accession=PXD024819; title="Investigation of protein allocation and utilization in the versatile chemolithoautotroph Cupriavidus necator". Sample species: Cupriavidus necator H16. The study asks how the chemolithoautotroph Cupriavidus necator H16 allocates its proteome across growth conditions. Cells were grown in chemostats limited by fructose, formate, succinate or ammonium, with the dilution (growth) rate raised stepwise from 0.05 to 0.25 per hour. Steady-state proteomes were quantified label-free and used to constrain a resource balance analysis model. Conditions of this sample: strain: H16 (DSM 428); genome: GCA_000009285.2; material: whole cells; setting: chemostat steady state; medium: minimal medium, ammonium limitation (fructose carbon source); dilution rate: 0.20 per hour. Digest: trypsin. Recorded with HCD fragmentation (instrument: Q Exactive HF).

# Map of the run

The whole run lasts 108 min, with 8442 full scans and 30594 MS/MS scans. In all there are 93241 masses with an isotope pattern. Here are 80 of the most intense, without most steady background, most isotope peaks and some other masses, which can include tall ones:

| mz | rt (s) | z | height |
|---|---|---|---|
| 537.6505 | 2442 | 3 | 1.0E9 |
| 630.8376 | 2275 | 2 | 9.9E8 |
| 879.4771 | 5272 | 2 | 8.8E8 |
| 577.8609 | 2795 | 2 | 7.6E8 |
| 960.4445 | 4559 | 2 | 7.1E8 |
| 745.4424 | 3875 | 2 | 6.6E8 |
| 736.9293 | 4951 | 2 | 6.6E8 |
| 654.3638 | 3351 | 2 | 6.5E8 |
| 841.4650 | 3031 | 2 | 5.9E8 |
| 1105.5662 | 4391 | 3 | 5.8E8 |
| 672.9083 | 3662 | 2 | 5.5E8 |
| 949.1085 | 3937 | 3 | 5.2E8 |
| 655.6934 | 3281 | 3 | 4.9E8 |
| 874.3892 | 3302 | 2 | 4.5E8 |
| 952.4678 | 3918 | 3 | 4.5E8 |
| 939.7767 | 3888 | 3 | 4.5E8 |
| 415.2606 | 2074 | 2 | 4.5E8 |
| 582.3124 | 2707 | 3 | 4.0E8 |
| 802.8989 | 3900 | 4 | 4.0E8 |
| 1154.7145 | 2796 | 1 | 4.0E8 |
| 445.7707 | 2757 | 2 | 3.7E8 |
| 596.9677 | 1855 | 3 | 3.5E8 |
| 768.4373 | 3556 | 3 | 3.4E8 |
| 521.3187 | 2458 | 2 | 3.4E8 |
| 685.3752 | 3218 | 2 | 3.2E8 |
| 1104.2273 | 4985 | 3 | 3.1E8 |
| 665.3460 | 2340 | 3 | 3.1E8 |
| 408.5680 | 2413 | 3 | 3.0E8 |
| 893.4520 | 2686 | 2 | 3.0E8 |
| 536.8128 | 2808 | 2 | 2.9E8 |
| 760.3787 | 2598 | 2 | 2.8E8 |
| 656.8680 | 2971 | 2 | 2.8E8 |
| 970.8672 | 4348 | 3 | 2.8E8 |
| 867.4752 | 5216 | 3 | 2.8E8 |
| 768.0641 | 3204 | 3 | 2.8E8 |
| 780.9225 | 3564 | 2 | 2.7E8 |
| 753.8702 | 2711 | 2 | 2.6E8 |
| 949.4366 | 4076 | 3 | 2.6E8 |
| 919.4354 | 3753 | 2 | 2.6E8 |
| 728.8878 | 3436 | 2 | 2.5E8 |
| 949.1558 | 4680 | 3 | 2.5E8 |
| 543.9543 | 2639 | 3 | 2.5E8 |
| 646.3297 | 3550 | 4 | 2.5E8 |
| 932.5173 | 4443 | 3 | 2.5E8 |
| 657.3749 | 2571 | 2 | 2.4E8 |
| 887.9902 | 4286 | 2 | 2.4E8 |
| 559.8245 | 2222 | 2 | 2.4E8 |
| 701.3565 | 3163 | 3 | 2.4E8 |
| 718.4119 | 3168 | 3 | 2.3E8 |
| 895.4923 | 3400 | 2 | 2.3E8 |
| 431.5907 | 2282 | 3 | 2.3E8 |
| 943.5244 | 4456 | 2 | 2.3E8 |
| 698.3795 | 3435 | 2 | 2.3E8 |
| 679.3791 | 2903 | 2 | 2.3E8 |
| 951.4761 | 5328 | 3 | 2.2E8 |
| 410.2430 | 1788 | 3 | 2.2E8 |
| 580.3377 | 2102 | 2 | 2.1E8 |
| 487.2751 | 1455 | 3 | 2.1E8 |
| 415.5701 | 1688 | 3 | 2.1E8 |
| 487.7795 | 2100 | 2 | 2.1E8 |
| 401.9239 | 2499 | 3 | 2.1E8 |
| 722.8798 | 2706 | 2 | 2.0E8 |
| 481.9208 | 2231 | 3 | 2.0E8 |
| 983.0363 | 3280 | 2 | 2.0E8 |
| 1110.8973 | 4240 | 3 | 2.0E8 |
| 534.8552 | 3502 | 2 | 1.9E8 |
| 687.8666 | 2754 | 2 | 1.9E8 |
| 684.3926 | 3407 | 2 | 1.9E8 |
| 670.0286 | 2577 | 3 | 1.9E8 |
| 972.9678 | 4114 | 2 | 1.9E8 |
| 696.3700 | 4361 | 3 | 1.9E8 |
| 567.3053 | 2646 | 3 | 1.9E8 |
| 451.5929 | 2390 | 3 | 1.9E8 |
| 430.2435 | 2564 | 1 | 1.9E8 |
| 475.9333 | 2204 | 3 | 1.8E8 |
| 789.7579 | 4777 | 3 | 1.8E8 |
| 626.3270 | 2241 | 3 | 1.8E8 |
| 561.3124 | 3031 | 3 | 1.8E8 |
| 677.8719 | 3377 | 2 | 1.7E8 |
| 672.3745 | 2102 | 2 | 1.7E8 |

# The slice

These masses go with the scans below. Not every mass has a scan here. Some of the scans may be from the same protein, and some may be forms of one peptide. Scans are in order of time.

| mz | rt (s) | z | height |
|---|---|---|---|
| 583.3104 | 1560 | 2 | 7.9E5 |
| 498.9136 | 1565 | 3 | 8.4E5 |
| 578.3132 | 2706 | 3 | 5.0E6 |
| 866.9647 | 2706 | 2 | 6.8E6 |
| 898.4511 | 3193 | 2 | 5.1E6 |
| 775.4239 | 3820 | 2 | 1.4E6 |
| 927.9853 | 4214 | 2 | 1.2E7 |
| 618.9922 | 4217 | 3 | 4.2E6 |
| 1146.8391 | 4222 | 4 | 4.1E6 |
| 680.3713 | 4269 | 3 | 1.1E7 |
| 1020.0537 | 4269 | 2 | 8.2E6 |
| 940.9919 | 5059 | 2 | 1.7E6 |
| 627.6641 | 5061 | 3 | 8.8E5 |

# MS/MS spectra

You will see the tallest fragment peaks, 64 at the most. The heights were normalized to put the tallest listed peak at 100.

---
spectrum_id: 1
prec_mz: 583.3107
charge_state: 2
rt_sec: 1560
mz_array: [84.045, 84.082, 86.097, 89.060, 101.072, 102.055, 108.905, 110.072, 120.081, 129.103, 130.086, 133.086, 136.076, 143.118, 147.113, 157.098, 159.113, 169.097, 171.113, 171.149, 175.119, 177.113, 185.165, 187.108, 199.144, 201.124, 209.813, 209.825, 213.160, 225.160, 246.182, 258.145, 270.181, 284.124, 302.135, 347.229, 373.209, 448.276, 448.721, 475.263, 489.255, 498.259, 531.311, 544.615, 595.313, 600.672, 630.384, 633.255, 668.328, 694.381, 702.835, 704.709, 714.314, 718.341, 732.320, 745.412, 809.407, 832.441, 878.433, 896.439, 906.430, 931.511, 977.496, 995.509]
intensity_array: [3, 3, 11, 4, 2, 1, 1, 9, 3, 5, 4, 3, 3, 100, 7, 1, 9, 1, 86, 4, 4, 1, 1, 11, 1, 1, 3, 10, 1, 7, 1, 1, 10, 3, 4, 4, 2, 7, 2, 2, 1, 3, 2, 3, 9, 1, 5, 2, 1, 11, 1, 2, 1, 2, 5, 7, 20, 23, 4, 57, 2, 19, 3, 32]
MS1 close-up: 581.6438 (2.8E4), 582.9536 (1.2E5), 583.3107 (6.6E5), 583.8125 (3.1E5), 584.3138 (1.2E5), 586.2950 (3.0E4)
Peptide call: AVVSDVM[+15.9949]TTVK
Assignment confidence: 0.99
Source protein: ABC transporter substrate-binding protein (ttg2D, Q0K680)
Marked peaks: 84.082 = K-NH3 immonium; 129.103 = y1-H2O; 130.086 = y1-NH3; 143.118 = a2; 147.113 = y1; 159.113 = VS-CO internal; 169.097 = VS-H2O internal; 171.113 = b2; 171.149 = VV-CO internal; 187.108 = VS internal; 199.144 = VV internal; 201.124 = TV internal; 246.182 = y2; 270.181 = b3; 284.124 = VSD-H2O internal; 302.135 = VSD internal; 347.229 = y3; 448.276 = y4; 448.721 = y8++; 489.255 = y9-H2O++; 498.259 = y9++; 531.311 = y5-CH4SO; 595.313 = y5; 630.384 = y6-CH4SO; 694.381 = y6; 718.341 = b7; 745.412 = y7-CH4SO; 809.407 = y7; 832.441 = y8-CH4SO; 878.433 = y8-H2O; 896.439 = y8; 931.511 = y9-CH4SO; 977.496 = y9-H2O; 995.509 = y9

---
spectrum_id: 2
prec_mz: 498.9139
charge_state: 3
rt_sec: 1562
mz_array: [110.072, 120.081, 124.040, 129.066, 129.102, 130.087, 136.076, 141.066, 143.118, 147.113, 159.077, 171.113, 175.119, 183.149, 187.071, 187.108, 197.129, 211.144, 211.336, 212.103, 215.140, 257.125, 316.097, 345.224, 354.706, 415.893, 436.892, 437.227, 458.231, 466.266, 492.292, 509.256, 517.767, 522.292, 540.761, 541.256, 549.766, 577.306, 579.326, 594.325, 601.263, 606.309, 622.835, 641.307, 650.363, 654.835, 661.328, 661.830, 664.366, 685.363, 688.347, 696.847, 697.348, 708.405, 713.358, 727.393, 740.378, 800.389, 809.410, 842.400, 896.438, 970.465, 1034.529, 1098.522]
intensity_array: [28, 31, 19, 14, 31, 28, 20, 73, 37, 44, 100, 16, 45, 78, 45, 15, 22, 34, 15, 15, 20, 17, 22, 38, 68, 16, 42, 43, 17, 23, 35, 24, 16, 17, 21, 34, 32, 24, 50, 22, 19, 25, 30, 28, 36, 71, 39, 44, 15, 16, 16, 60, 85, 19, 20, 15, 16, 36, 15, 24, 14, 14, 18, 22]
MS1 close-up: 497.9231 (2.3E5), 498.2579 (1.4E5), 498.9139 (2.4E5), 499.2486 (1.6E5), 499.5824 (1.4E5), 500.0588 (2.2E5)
Peptide call: GEPIQM[+15.9949]DYRLEK
Assignment confidence: 0.99
Source protein: ABC transporter substrate-binding protein (ttg2D, Q0K680)
Marked peaks: 129.102 = y1-H2O; 130.087 = y1-NH3; 136.076 = Y immonium; 147.113 = y1; 159.077 = a2; 187.071 = b2; 354.706 = y5++; 436.892 = y10+++; 437.227 = y10+++ isotope; 517.767 = y8-CH4SO++; 540.761 = y8-H2O++; 541.256 = y8-NH3++; 549.766 = y8++; 601.263 = PIQM[+15.9949]D internal; 606.309 = y9++; 622.835 = y10-CH4SO++; 654.835 = y10++; 708.405 = y5; 970.465 = y7; 1034.529 = y8-CH4SO; 1098.522 = y8
Likely interfering peptide: VAEREGAEASFAVR (3+, m/z 497.92): 171.113 = b2; 175.119 = y1; 345.224 = y3; 492.292 = y4; 579.326 = y5; 650.363 = y6; 713.358 = b7; 842.400 = b8

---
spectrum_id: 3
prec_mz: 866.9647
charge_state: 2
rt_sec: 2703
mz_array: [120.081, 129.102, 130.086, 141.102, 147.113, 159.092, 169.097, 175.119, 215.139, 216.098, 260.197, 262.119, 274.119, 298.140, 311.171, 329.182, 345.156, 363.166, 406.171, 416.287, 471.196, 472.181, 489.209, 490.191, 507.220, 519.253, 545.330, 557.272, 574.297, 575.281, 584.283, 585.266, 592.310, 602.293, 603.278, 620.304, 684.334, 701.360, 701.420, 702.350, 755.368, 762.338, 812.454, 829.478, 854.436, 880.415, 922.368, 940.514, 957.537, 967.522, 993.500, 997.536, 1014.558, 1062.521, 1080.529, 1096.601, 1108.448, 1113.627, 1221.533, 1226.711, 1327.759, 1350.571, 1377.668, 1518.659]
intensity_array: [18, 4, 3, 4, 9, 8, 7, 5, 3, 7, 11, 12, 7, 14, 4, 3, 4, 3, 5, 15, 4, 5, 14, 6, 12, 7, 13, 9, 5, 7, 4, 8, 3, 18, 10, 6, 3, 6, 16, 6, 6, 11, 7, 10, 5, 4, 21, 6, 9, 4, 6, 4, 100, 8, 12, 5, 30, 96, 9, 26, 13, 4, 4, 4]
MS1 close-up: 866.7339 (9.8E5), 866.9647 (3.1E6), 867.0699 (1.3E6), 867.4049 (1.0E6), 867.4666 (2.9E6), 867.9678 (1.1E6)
Peptide call: GSFNTIVGQQGVEGVIK
Assignment confidence: 0.99
Source protein: ABC transporter substrate-binding protein (ttg2D, Q0K680)
Marked peaks: 120.081 = F immonium; 129.102 = y1-H2O; 130.086 = y1-NH3; 147.113 = y1; 215.139 = TI internal; 216.098 = NT internal; 260.197 = y2; 262.119 = FN internal; 274.119 = b3-H2O; 311.171 = NTI-H2O internal; 329.182 = NTI internal; 345.156 = FNT-H2O internal; 363.166 = FNT internal; 406.171 = b4; 416.287 = y4; 489.209 = b5-H2O; 490.191 = b5-NH3; 507.220 = b5; 545.330 = y5; 592.310 = a6; 602.293 = b6-H2O; 603.278 = b6-NH3; 620.304 = b6; 701.360 = b7-H2O; 701.420 = y7; 702.350 = b7-NH3; 812.454 = y8-NH3; 829.478 = y8; 940.514 = y9-NH3; 957.537 = y9; 997.536 = y10-NH3; 1014.558 = y10; 1096.601 = y11-NH3; 1113.627 = y11; 1226.711 = y12; 1327.759 = y13

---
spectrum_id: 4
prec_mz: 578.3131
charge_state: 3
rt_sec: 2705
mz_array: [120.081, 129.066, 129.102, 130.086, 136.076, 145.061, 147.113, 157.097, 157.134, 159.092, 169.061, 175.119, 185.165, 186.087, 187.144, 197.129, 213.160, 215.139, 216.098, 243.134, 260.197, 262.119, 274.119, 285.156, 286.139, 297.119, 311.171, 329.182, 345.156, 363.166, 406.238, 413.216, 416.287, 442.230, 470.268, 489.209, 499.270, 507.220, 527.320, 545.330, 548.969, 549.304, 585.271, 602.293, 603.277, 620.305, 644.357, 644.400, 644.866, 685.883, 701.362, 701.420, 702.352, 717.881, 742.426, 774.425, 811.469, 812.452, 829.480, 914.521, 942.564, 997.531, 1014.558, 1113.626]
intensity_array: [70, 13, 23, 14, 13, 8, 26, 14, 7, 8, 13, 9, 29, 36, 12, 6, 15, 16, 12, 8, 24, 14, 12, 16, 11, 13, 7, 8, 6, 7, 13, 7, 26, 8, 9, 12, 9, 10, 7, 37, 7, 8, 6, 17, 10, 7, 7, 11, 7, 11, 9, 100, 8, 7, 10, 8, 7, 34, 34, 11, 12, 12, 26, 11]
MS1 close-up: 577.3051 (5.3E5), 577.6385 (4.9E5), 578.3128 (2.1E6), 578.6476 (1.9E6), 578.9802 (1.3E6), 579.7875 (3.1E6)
The same neutral mass as scan 3, at another charge and at about the same time. Recurring here: scan 3's y1, y2, y4, y5, y7, y8, y10 and y11.
Peptide call: GSFNTIVGQQGVEGVIK
Assignment confidence: 0.99
Source protein: ABC transporter substrate-binding protein (ttg2D, Q0K680)
Marked peaks: 120.081 = F immonium; 129.102 = y1-H2O; 130.086 = y1-NH3; 145.061 = b2; 147.113 = y1; 157.097 = VG internal; 185.165 = IV-CO internal; 186.087 = GQ internal; 187.144 = TI-CO internal; 197.129 = TI-H2O internal; 213.160 = IV internal; 215.139 = TI internal; 216.098 = NT internal; 260.197 = y2; 262.119 = FN internal; 274.119 = b3-H2O; 285.156 = VGQ internal; 286.139 = GVE internal; 311.171 = NTI-H2O internal; 329.182 = NTI internal; 345.156 = FNT-H2O internal; 363.166 = FNT internal; 406.238 = y8-H2O++; 413.216 = VGQQ internal; 416.287 = y4; 470.268 = y9-H2O++; 489.209 = b5-H2O; 499.270 = y10-NH3++; 507.220 = b5; 527.320 = y5-H2O; 545.330 = y5; 602.293 = b6-H2O; 603.277 = b6-NH3; 620.305 = b6; 644.400 = y6; 701.362 = b7-H2O; 701.420 = y7; 702.352 = b7-NH3; 811.469 = y8-H2O; 812.452 = y8-NH3; 829.480 = y8; 997.531 = y10-NH3; 1014.558 = y10; 1113.626 = y11

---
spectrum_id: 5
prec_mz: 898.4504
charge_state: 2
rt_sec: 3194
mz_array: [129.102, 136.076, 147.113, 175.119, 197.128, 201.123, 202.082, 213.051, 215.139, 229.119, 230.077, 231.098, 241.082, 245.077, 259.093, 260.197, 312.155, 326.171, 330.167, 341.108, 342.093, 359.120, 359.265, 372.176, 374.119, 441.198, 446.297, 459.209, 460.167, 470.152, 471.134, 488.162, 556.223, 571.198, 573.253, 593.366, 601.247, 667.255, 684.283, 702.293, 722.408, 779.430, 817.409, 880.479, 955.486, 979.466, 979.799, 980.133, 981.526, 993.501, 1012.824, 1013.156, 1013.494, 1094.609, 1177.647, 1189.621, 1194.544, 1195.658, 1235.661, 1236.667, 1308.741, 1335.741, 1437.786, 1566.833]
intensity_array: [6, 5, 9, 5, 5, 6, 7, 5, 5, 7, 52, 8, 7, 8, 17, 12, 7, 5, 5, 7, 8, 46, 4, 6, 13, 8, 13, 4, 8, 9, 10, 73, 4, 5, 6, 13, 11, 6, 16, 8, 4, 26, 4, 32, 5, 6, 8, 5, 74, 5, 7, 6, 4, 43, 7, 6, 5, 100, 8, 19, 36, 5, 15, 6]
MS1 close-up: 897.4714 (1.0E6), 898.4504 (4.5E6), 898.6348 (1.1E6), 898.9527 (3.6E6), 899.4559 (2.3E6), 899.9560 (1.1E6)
Peptide call: NDEEITLTTGEFSVLK
Assignment confidence: 0.99
Source protein: Response regulator, OmpR-family (ompR, Q0KBM3)
Marked peaks: 129.102 = y1-H2O; 147.113 = y1; 197.128 = IT-H2O internal; 202.082 = a2; 213.051 = b2-NH3; 215.139 = IT internal; 230.077 = b2; 231.098 = EE-CO internal; 241.082 = EE-H2O internal; 245.077 = DE internal; 259.093 = EE internal; 260.197 = y2; 341.108 = b3-H2O; 342.093 = b3-NH3; 359.120 = b3; 359.265 = y3; 372.176 = EEI internal; 374.119 = DEE internal; 446.297 = y4; 460.167 = a4; 470.152 = b4-H2O; 471.134 = b4-NH3; 488.162 = b4; 573.253 = a5; 593.366 = y5; 601.247 = b5; 684.283 = b6-H2O; 702.293 = b6; 722.408 = y6; 779.430 = y7; 880.479 = y8; 981.526 = y9; 1094.609 = y10; 1177.647 = y11-H2O; 1195.658 = y11; 1308.741 = y12; 1437.786 = y13; 1566.833 = y14

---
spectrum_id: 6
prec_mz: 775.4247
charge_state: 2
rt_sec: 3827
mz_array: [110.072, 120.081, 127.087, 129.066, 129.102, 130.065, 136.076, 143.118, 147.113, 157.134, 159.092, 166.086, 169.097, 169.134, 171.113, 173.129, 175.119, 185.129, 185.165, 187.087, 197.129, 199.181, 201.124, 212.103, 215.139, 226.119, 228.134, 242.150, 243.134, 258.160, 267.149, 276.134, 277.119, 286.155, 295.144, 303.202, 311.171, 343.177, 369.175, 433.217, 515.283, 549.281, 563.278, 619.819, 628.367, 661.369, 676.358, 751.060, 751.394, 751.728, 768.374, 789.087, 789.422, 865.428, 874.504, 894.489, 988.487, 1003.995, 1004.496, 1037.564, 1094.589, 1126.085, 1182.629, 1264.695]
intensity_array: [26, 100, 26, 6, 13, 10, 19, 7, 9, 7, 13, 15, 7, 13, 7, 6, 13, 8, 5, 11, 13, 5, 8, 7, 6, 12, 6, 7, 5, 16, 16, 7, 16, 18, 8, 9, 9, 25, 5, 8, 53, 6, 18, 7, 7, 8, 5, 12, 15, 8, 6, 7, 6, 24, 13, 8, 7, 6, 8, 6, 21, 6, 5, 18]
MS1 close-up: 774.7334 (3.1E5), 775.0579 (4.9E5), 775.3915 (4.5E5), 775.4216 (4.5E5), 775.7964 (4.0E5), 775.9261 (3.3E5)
Peptide call: VWGLGYVFIPDGVK
Assignment confidence: 0.99
Source protein: Response regulator, OmpR-family (ompR, Q0KBM3)
Marked peaks: 120.081 = F immonium; 129.102 = y1-H2O; 136.076 = Y immonium; 143.118 = GL-CO internal; 147.113 = y1; 159.092 = W immonium; 171.113 = GL internal; 228.134 = GLG internal; 258.160 = a2; 286.155 = b2; 303.202 = y3; 343.177 = b3; 369.175 = PDGV internal; 515.283 = y5; 628.367 = y6; 874.504 = y8; 1037.564 = y9; 1094.589 = y10; 1264.695 = y12

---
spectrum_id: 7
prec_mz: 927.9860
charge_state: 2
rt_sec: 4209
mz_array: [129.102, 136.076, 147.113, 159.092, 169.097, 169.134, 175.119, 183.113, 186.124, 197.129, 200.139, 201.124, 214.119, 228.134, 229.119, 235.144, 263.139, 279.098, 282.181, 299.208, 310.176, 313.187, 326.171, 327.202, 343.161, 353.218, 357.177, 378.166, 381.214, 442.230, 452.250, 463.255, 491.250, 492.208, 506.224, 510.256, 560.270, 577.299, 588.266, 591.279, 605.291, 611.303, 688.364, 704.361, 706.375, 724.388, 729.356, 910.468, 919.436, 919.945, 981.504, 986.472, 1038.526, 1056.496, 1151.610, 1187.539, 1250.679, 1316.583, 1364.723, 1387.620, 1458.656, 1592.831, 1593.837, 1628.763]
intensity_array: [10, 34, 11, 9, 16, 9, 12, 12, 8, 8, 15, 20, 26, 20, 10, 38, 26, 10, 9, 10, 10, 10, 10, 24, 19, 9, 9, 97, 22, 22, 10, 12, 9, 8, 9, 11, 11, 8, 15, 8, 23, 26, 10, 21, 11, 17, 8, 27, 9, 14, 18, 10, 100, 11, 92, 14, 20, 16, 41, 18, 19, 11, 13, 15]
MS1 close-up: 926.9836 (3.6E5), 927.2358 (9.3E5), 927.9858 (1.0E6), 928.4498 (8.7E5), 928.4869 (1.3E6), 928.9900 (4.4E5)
Peptide call: VYDINVLGAWLTEAYK
Assignment confidence: 0.99
Source protein: ABC transporter substrate-binding protein (ttg2D, Q0K680)
Marked peaks: 129.102 = y1-H2O; 136.076 = Y immonium; 147.113 = y1; 159.092 = W immonium; 186.124 = NV-CO internal; 200.139 = IN-CO internal; 201.124 = DI-CO internal; 214.119 = NV internal; 228.134 = IN internal; 229.119 = DI internal; 235.144 = a2; 263.139 = b2; 279.098 = YD internal; 310.176 = y2; 327.202 = INV internal; 343.161 = DIN internal; 378.166 = b3; 381.214 = y3; 442.230 = DINV internal; 463.255 = a4; 491.250 = b4; 506.224 = YDIN internal; 510.256 = y4; 577.299 = a5; 588.266 = b5-NH3; 605.291 = b5; 611.303 = y5; 704.361 = b6; 706.375 = y6-H2O; 724.388 = y6; 910.468 = y7; 981.504 = y8; 1038.526 = y9; 1151.610 = y10; 1250.679 = y11; 1364.723 = y12; 1592.831 = y14; 1593.837 = y14 isotope

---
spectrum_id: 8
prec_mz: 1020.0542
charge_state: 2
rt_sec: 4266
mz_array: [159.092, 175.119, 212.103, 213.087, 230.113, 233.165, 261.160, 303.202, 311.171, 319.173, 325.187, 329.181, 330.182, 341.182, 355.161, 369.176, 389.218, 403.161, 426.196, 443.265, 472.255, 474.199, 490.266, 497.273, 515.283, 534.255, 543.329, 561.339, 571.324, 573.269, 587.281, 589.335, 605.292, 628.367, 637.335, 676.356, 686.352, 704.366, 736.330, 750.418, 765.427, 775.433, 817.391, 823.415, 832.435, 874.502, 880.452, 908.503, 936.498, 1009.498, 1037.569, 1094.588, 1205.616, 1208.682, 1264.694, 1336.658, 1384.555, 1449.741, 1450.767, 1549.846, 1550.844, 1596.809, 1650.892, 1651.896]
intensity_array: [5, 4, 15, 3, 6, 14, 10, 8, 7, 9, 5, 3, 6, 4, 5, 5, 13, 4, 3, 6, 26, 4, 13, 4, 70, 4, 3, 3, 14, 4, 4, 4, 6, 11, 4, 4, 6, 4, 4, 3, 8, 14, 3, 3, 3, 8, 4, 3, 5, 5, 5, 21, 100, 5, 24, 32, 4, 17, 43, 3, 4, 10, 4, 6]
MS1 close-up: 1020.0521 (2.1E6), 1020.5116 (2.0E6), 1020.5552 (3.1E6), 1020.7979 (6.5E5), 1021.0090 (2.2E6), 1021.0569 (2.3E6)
Against scan 6, the neutral mass is about 489.26 Da heavier. Shared peaks include that scan's y3, y5, y6, y8, y9 and y10. Moved by the same mass: that scan's b3 to 832.435 (b7 here).
Peptide call: FIQTVWGLGYVFIPDGVK
Assignment confidence: 0.99
Source protein: Response regulator, OmpR-family (ompR, Q0KBM3)
Marked peaks: 159.092 = W immonium; 212.103 = QT-H2O internal; 213.087 = PD internal; 230.113 = QT internal; 233.165 = a2; 261.160 = b2; 303.202 = y3; 311.171 = QTV-H2O internal; 329.181 = QTV internal; 369.176 = PDGV internal; 389.218 = b3; 472.255 = b4-H2O; 490.266 = b4; 497.273 = y5-H2O; 515.283 = y5; 561.339 = a5; 571.324 = b5-H2O; 589.335 = b5; 628.367 = y6; 775.433 = y7; 832.435 = b7; 874.502 = y8; 1037.569 = y9; 1094.588 = y10; 1450.767 = y13; 1549.846 = y14; 1550.844 = y14 isotope; 1650.892 = y15; 1651.896 = y15 isotope

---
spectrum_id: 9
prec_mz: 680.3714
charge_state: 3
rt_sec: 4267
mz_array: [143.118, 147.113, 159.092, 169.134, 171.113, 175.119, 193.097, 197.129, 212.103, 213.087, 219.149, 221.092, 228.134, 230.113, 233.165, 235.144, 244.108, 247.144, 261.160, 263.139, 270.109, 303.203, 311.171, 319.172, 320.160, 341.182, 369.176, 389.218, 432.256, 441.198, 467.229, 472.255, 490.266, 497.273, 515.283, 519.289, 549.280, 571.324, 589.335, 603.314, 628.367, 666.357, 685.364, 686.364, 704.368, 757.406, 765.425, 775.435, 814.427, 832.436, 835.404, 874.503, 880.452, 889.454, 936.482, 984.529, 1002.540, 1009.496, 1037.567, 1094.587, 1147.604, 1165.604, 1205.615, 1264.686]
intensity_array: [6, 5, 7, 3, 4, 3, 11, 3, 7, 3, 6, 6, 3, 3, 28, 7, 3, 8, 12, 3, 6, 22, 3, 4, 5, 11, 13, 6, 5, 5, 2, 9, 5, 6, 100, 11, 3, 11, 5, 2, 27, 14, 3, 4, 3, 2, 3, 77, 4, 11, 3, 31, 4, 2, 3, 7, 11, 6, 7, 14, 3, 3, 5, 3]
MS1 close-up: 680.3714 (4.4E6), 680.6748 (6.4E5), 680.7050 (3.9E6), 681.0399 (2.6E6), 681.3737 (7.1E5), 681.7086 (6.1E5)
Same neutral mass as scan 8, at another charge and at about the same time. Recurring here: scan 8's b7, y3, y5, y6, y7, y8, y9 and y10.
Peptide call: FIQTVWGLGYVFIPDGVK
Assignment confidence: 0.99
Source protein: Response regulator, OmpR-family (ompR, Q0KBM3)
Marked peaks: 143.118 = GL-CO internal; 147.113 = y1; 159.092 = W immonium; 171.113 = GL internal; 193.097 = GY-CO internal; 212.103 = QT-H2O internal; 213.087 = PD internal; 219.149 = VF-CO internal; 221.092 = GY internal; 228.134 = GLG internal; 230.113 = QT internal; 233.165 = a2; 235.144 = YV-CO internal; 244.108 = WG internal; 247.144 = VF internal; 261.160 = b2; 263.139 = YV internal; 270.109 = PDG internal; 303.203 = y3; 320.160 = GYV internal; 369.176 = PDGV internal; 389.218 = b3; 467.229 = GYVF internal; 472.255 = b4-H2O; 490.266 = b4; 497.273 = y5-H2O; 515.283 = y5; 519.289 = y9++; 571.324 = b5-H2O; 589.335 = b5; 628.367 = y6; 757.406 = b6-H2O; 775.435 = y7; 814.427 = b7-H2O; 832.436 = b7; 874.503 = y8; 984.529 = b9-H2O; 1002.540 = b9; 1037.567 = y9; 1094.587 = y10; 1147.604 = b10-H2O; 1165.604 = b10

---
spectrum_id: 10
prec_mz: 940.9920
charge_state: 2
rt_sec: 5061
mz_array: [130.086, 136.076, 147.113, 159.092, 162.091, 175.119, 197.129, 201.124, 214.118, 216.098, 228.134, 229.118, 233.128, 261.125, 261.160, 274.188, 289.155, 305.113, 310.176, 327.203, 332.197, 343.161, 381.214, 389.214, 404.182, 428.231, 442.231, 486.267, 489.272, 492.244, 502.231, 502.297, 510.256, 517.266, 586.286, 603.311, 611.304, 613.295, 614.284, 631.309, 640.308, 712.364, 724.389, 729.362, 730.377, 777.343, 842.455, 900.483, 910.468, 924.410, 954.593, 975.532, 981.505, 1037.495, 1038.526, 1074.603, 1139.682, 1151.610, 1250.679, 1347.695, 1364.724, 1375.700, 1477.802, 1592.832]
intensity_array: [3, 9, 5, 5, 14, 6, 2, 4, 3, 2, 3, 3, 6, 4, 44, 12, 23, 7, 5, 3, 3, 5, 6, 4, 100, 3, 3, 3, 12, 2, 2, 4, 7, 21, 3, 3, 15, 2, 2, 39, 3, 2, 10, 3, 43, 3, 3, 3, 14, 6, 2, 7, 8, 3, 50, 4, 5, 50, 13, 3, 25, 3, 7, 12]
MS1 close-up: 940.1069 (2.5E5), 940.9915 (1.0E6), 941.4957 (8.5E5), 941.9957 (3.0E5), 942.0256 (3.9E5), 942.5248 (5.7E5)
Compared with scan 7, this peptide measures about 26.01 Da heavier. The peaks in common include that scan's y6, y7, y8, y9, y10, y11, y12 and y14. Shifted by that mass: that scan's b2 to 289.155, b3 to 404.182, b4 to 517.266, b5 to 631.309, b6 to 730.377.
Peptide call: [+26.0157]-VYDINVLGAWLTEAYK
Assignment confidence: 0.85
Source protein: ABC transporter substrate-binding protein (ttg2D, Q0K680)
Marked peaks: 130.086 = y1-NH3; 136.076 = Y immonium; 147.113 = y1; 159.092 = W immonium; 201.124 = DI-CO internal; 214.118 = NV internal; 228.134 = IN internal; 229.118 = DI internal; 261.160 = a2; 289.155 = b2; 310.176 = y2; 327.203 = INV internal; 343.161 = DIN internal; 381.214 = y3; 404.182 = b3; 428.231 = LGAW internal; 442.231 = DINV internal; 489.272 = a4; 492.244 = y4-H2O; 510.256 = y4; 517.266 = b4; 603.311 = a5; 611.304 = y5; 613.295 = b5-H2O; 614.284 = b5-NH3; 631.309 = b5; 712.364 = b6-H2O; 724.389 = y6; 730.377 = b6; 900.483 = b8; 910.468 = y7; 981.505 = y8; 1038.526 = y9; 1151.610 = y10; 1250.679 = y11; 1347.695 = y12-NH3; 1364.724 = y12; 1477.802 = y13; 1592.832 = y14

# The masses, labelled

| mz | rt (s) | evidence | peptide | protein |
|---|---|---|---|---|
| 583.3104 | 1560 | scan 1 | AVVSDVM[+15.9949]TTVK | ttg2D |
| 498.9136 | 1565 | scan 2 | GEPIQM[+15.9949]DYRLEK | ttg2D |
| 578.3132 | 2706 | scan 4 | GSFNTIVGQQGVEGVIK | ttg2D |
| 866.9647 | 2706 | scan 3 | GSFNTIVGQQGVEGVIK | ttg2D |
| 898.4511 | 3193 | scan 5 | NDEEITLTTGEFSVLK | ompR |
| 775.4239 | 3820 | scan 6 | VWGLGYVFIPDGVK | ompR |
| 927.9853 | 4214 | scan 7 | VYDINVLGAWLTEAYK | ttg2D |
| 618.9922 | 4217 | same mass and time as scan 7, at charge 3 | VYDINVLGAWLTEAYK | ttg2D |
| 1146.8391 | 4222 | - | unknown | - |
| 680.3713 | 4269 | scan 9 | FIQTVWGLGYVFIPDGVK | ompR |
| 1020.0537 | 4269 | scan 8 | FIQTVWGLGYVFIPDGVK | ompR |
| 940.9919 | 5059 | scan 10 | [+26.0157]-VYDINVLGAWLTEAYK | ttg2D |
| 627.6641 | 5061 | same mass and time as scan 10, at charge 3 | [+26.0157]-VYDINVLGAWLTEAYK | ttg2D |

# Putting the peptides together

- Scans 1, 2, 3, 4, 7 and 10: 4 peptides of ABC transporter substrate-binding protein (ttg2D, Q0K680). These scans cover residues 37-47, 145-156 and 163-195 of its 209 residues.
- Scans 5, 6, 8 and 9: 3 peptides of Response regulator, OmpR-family (ompR, Q0KBM3). These scans cover residues 157-172 and 223-240 of its 240 residues.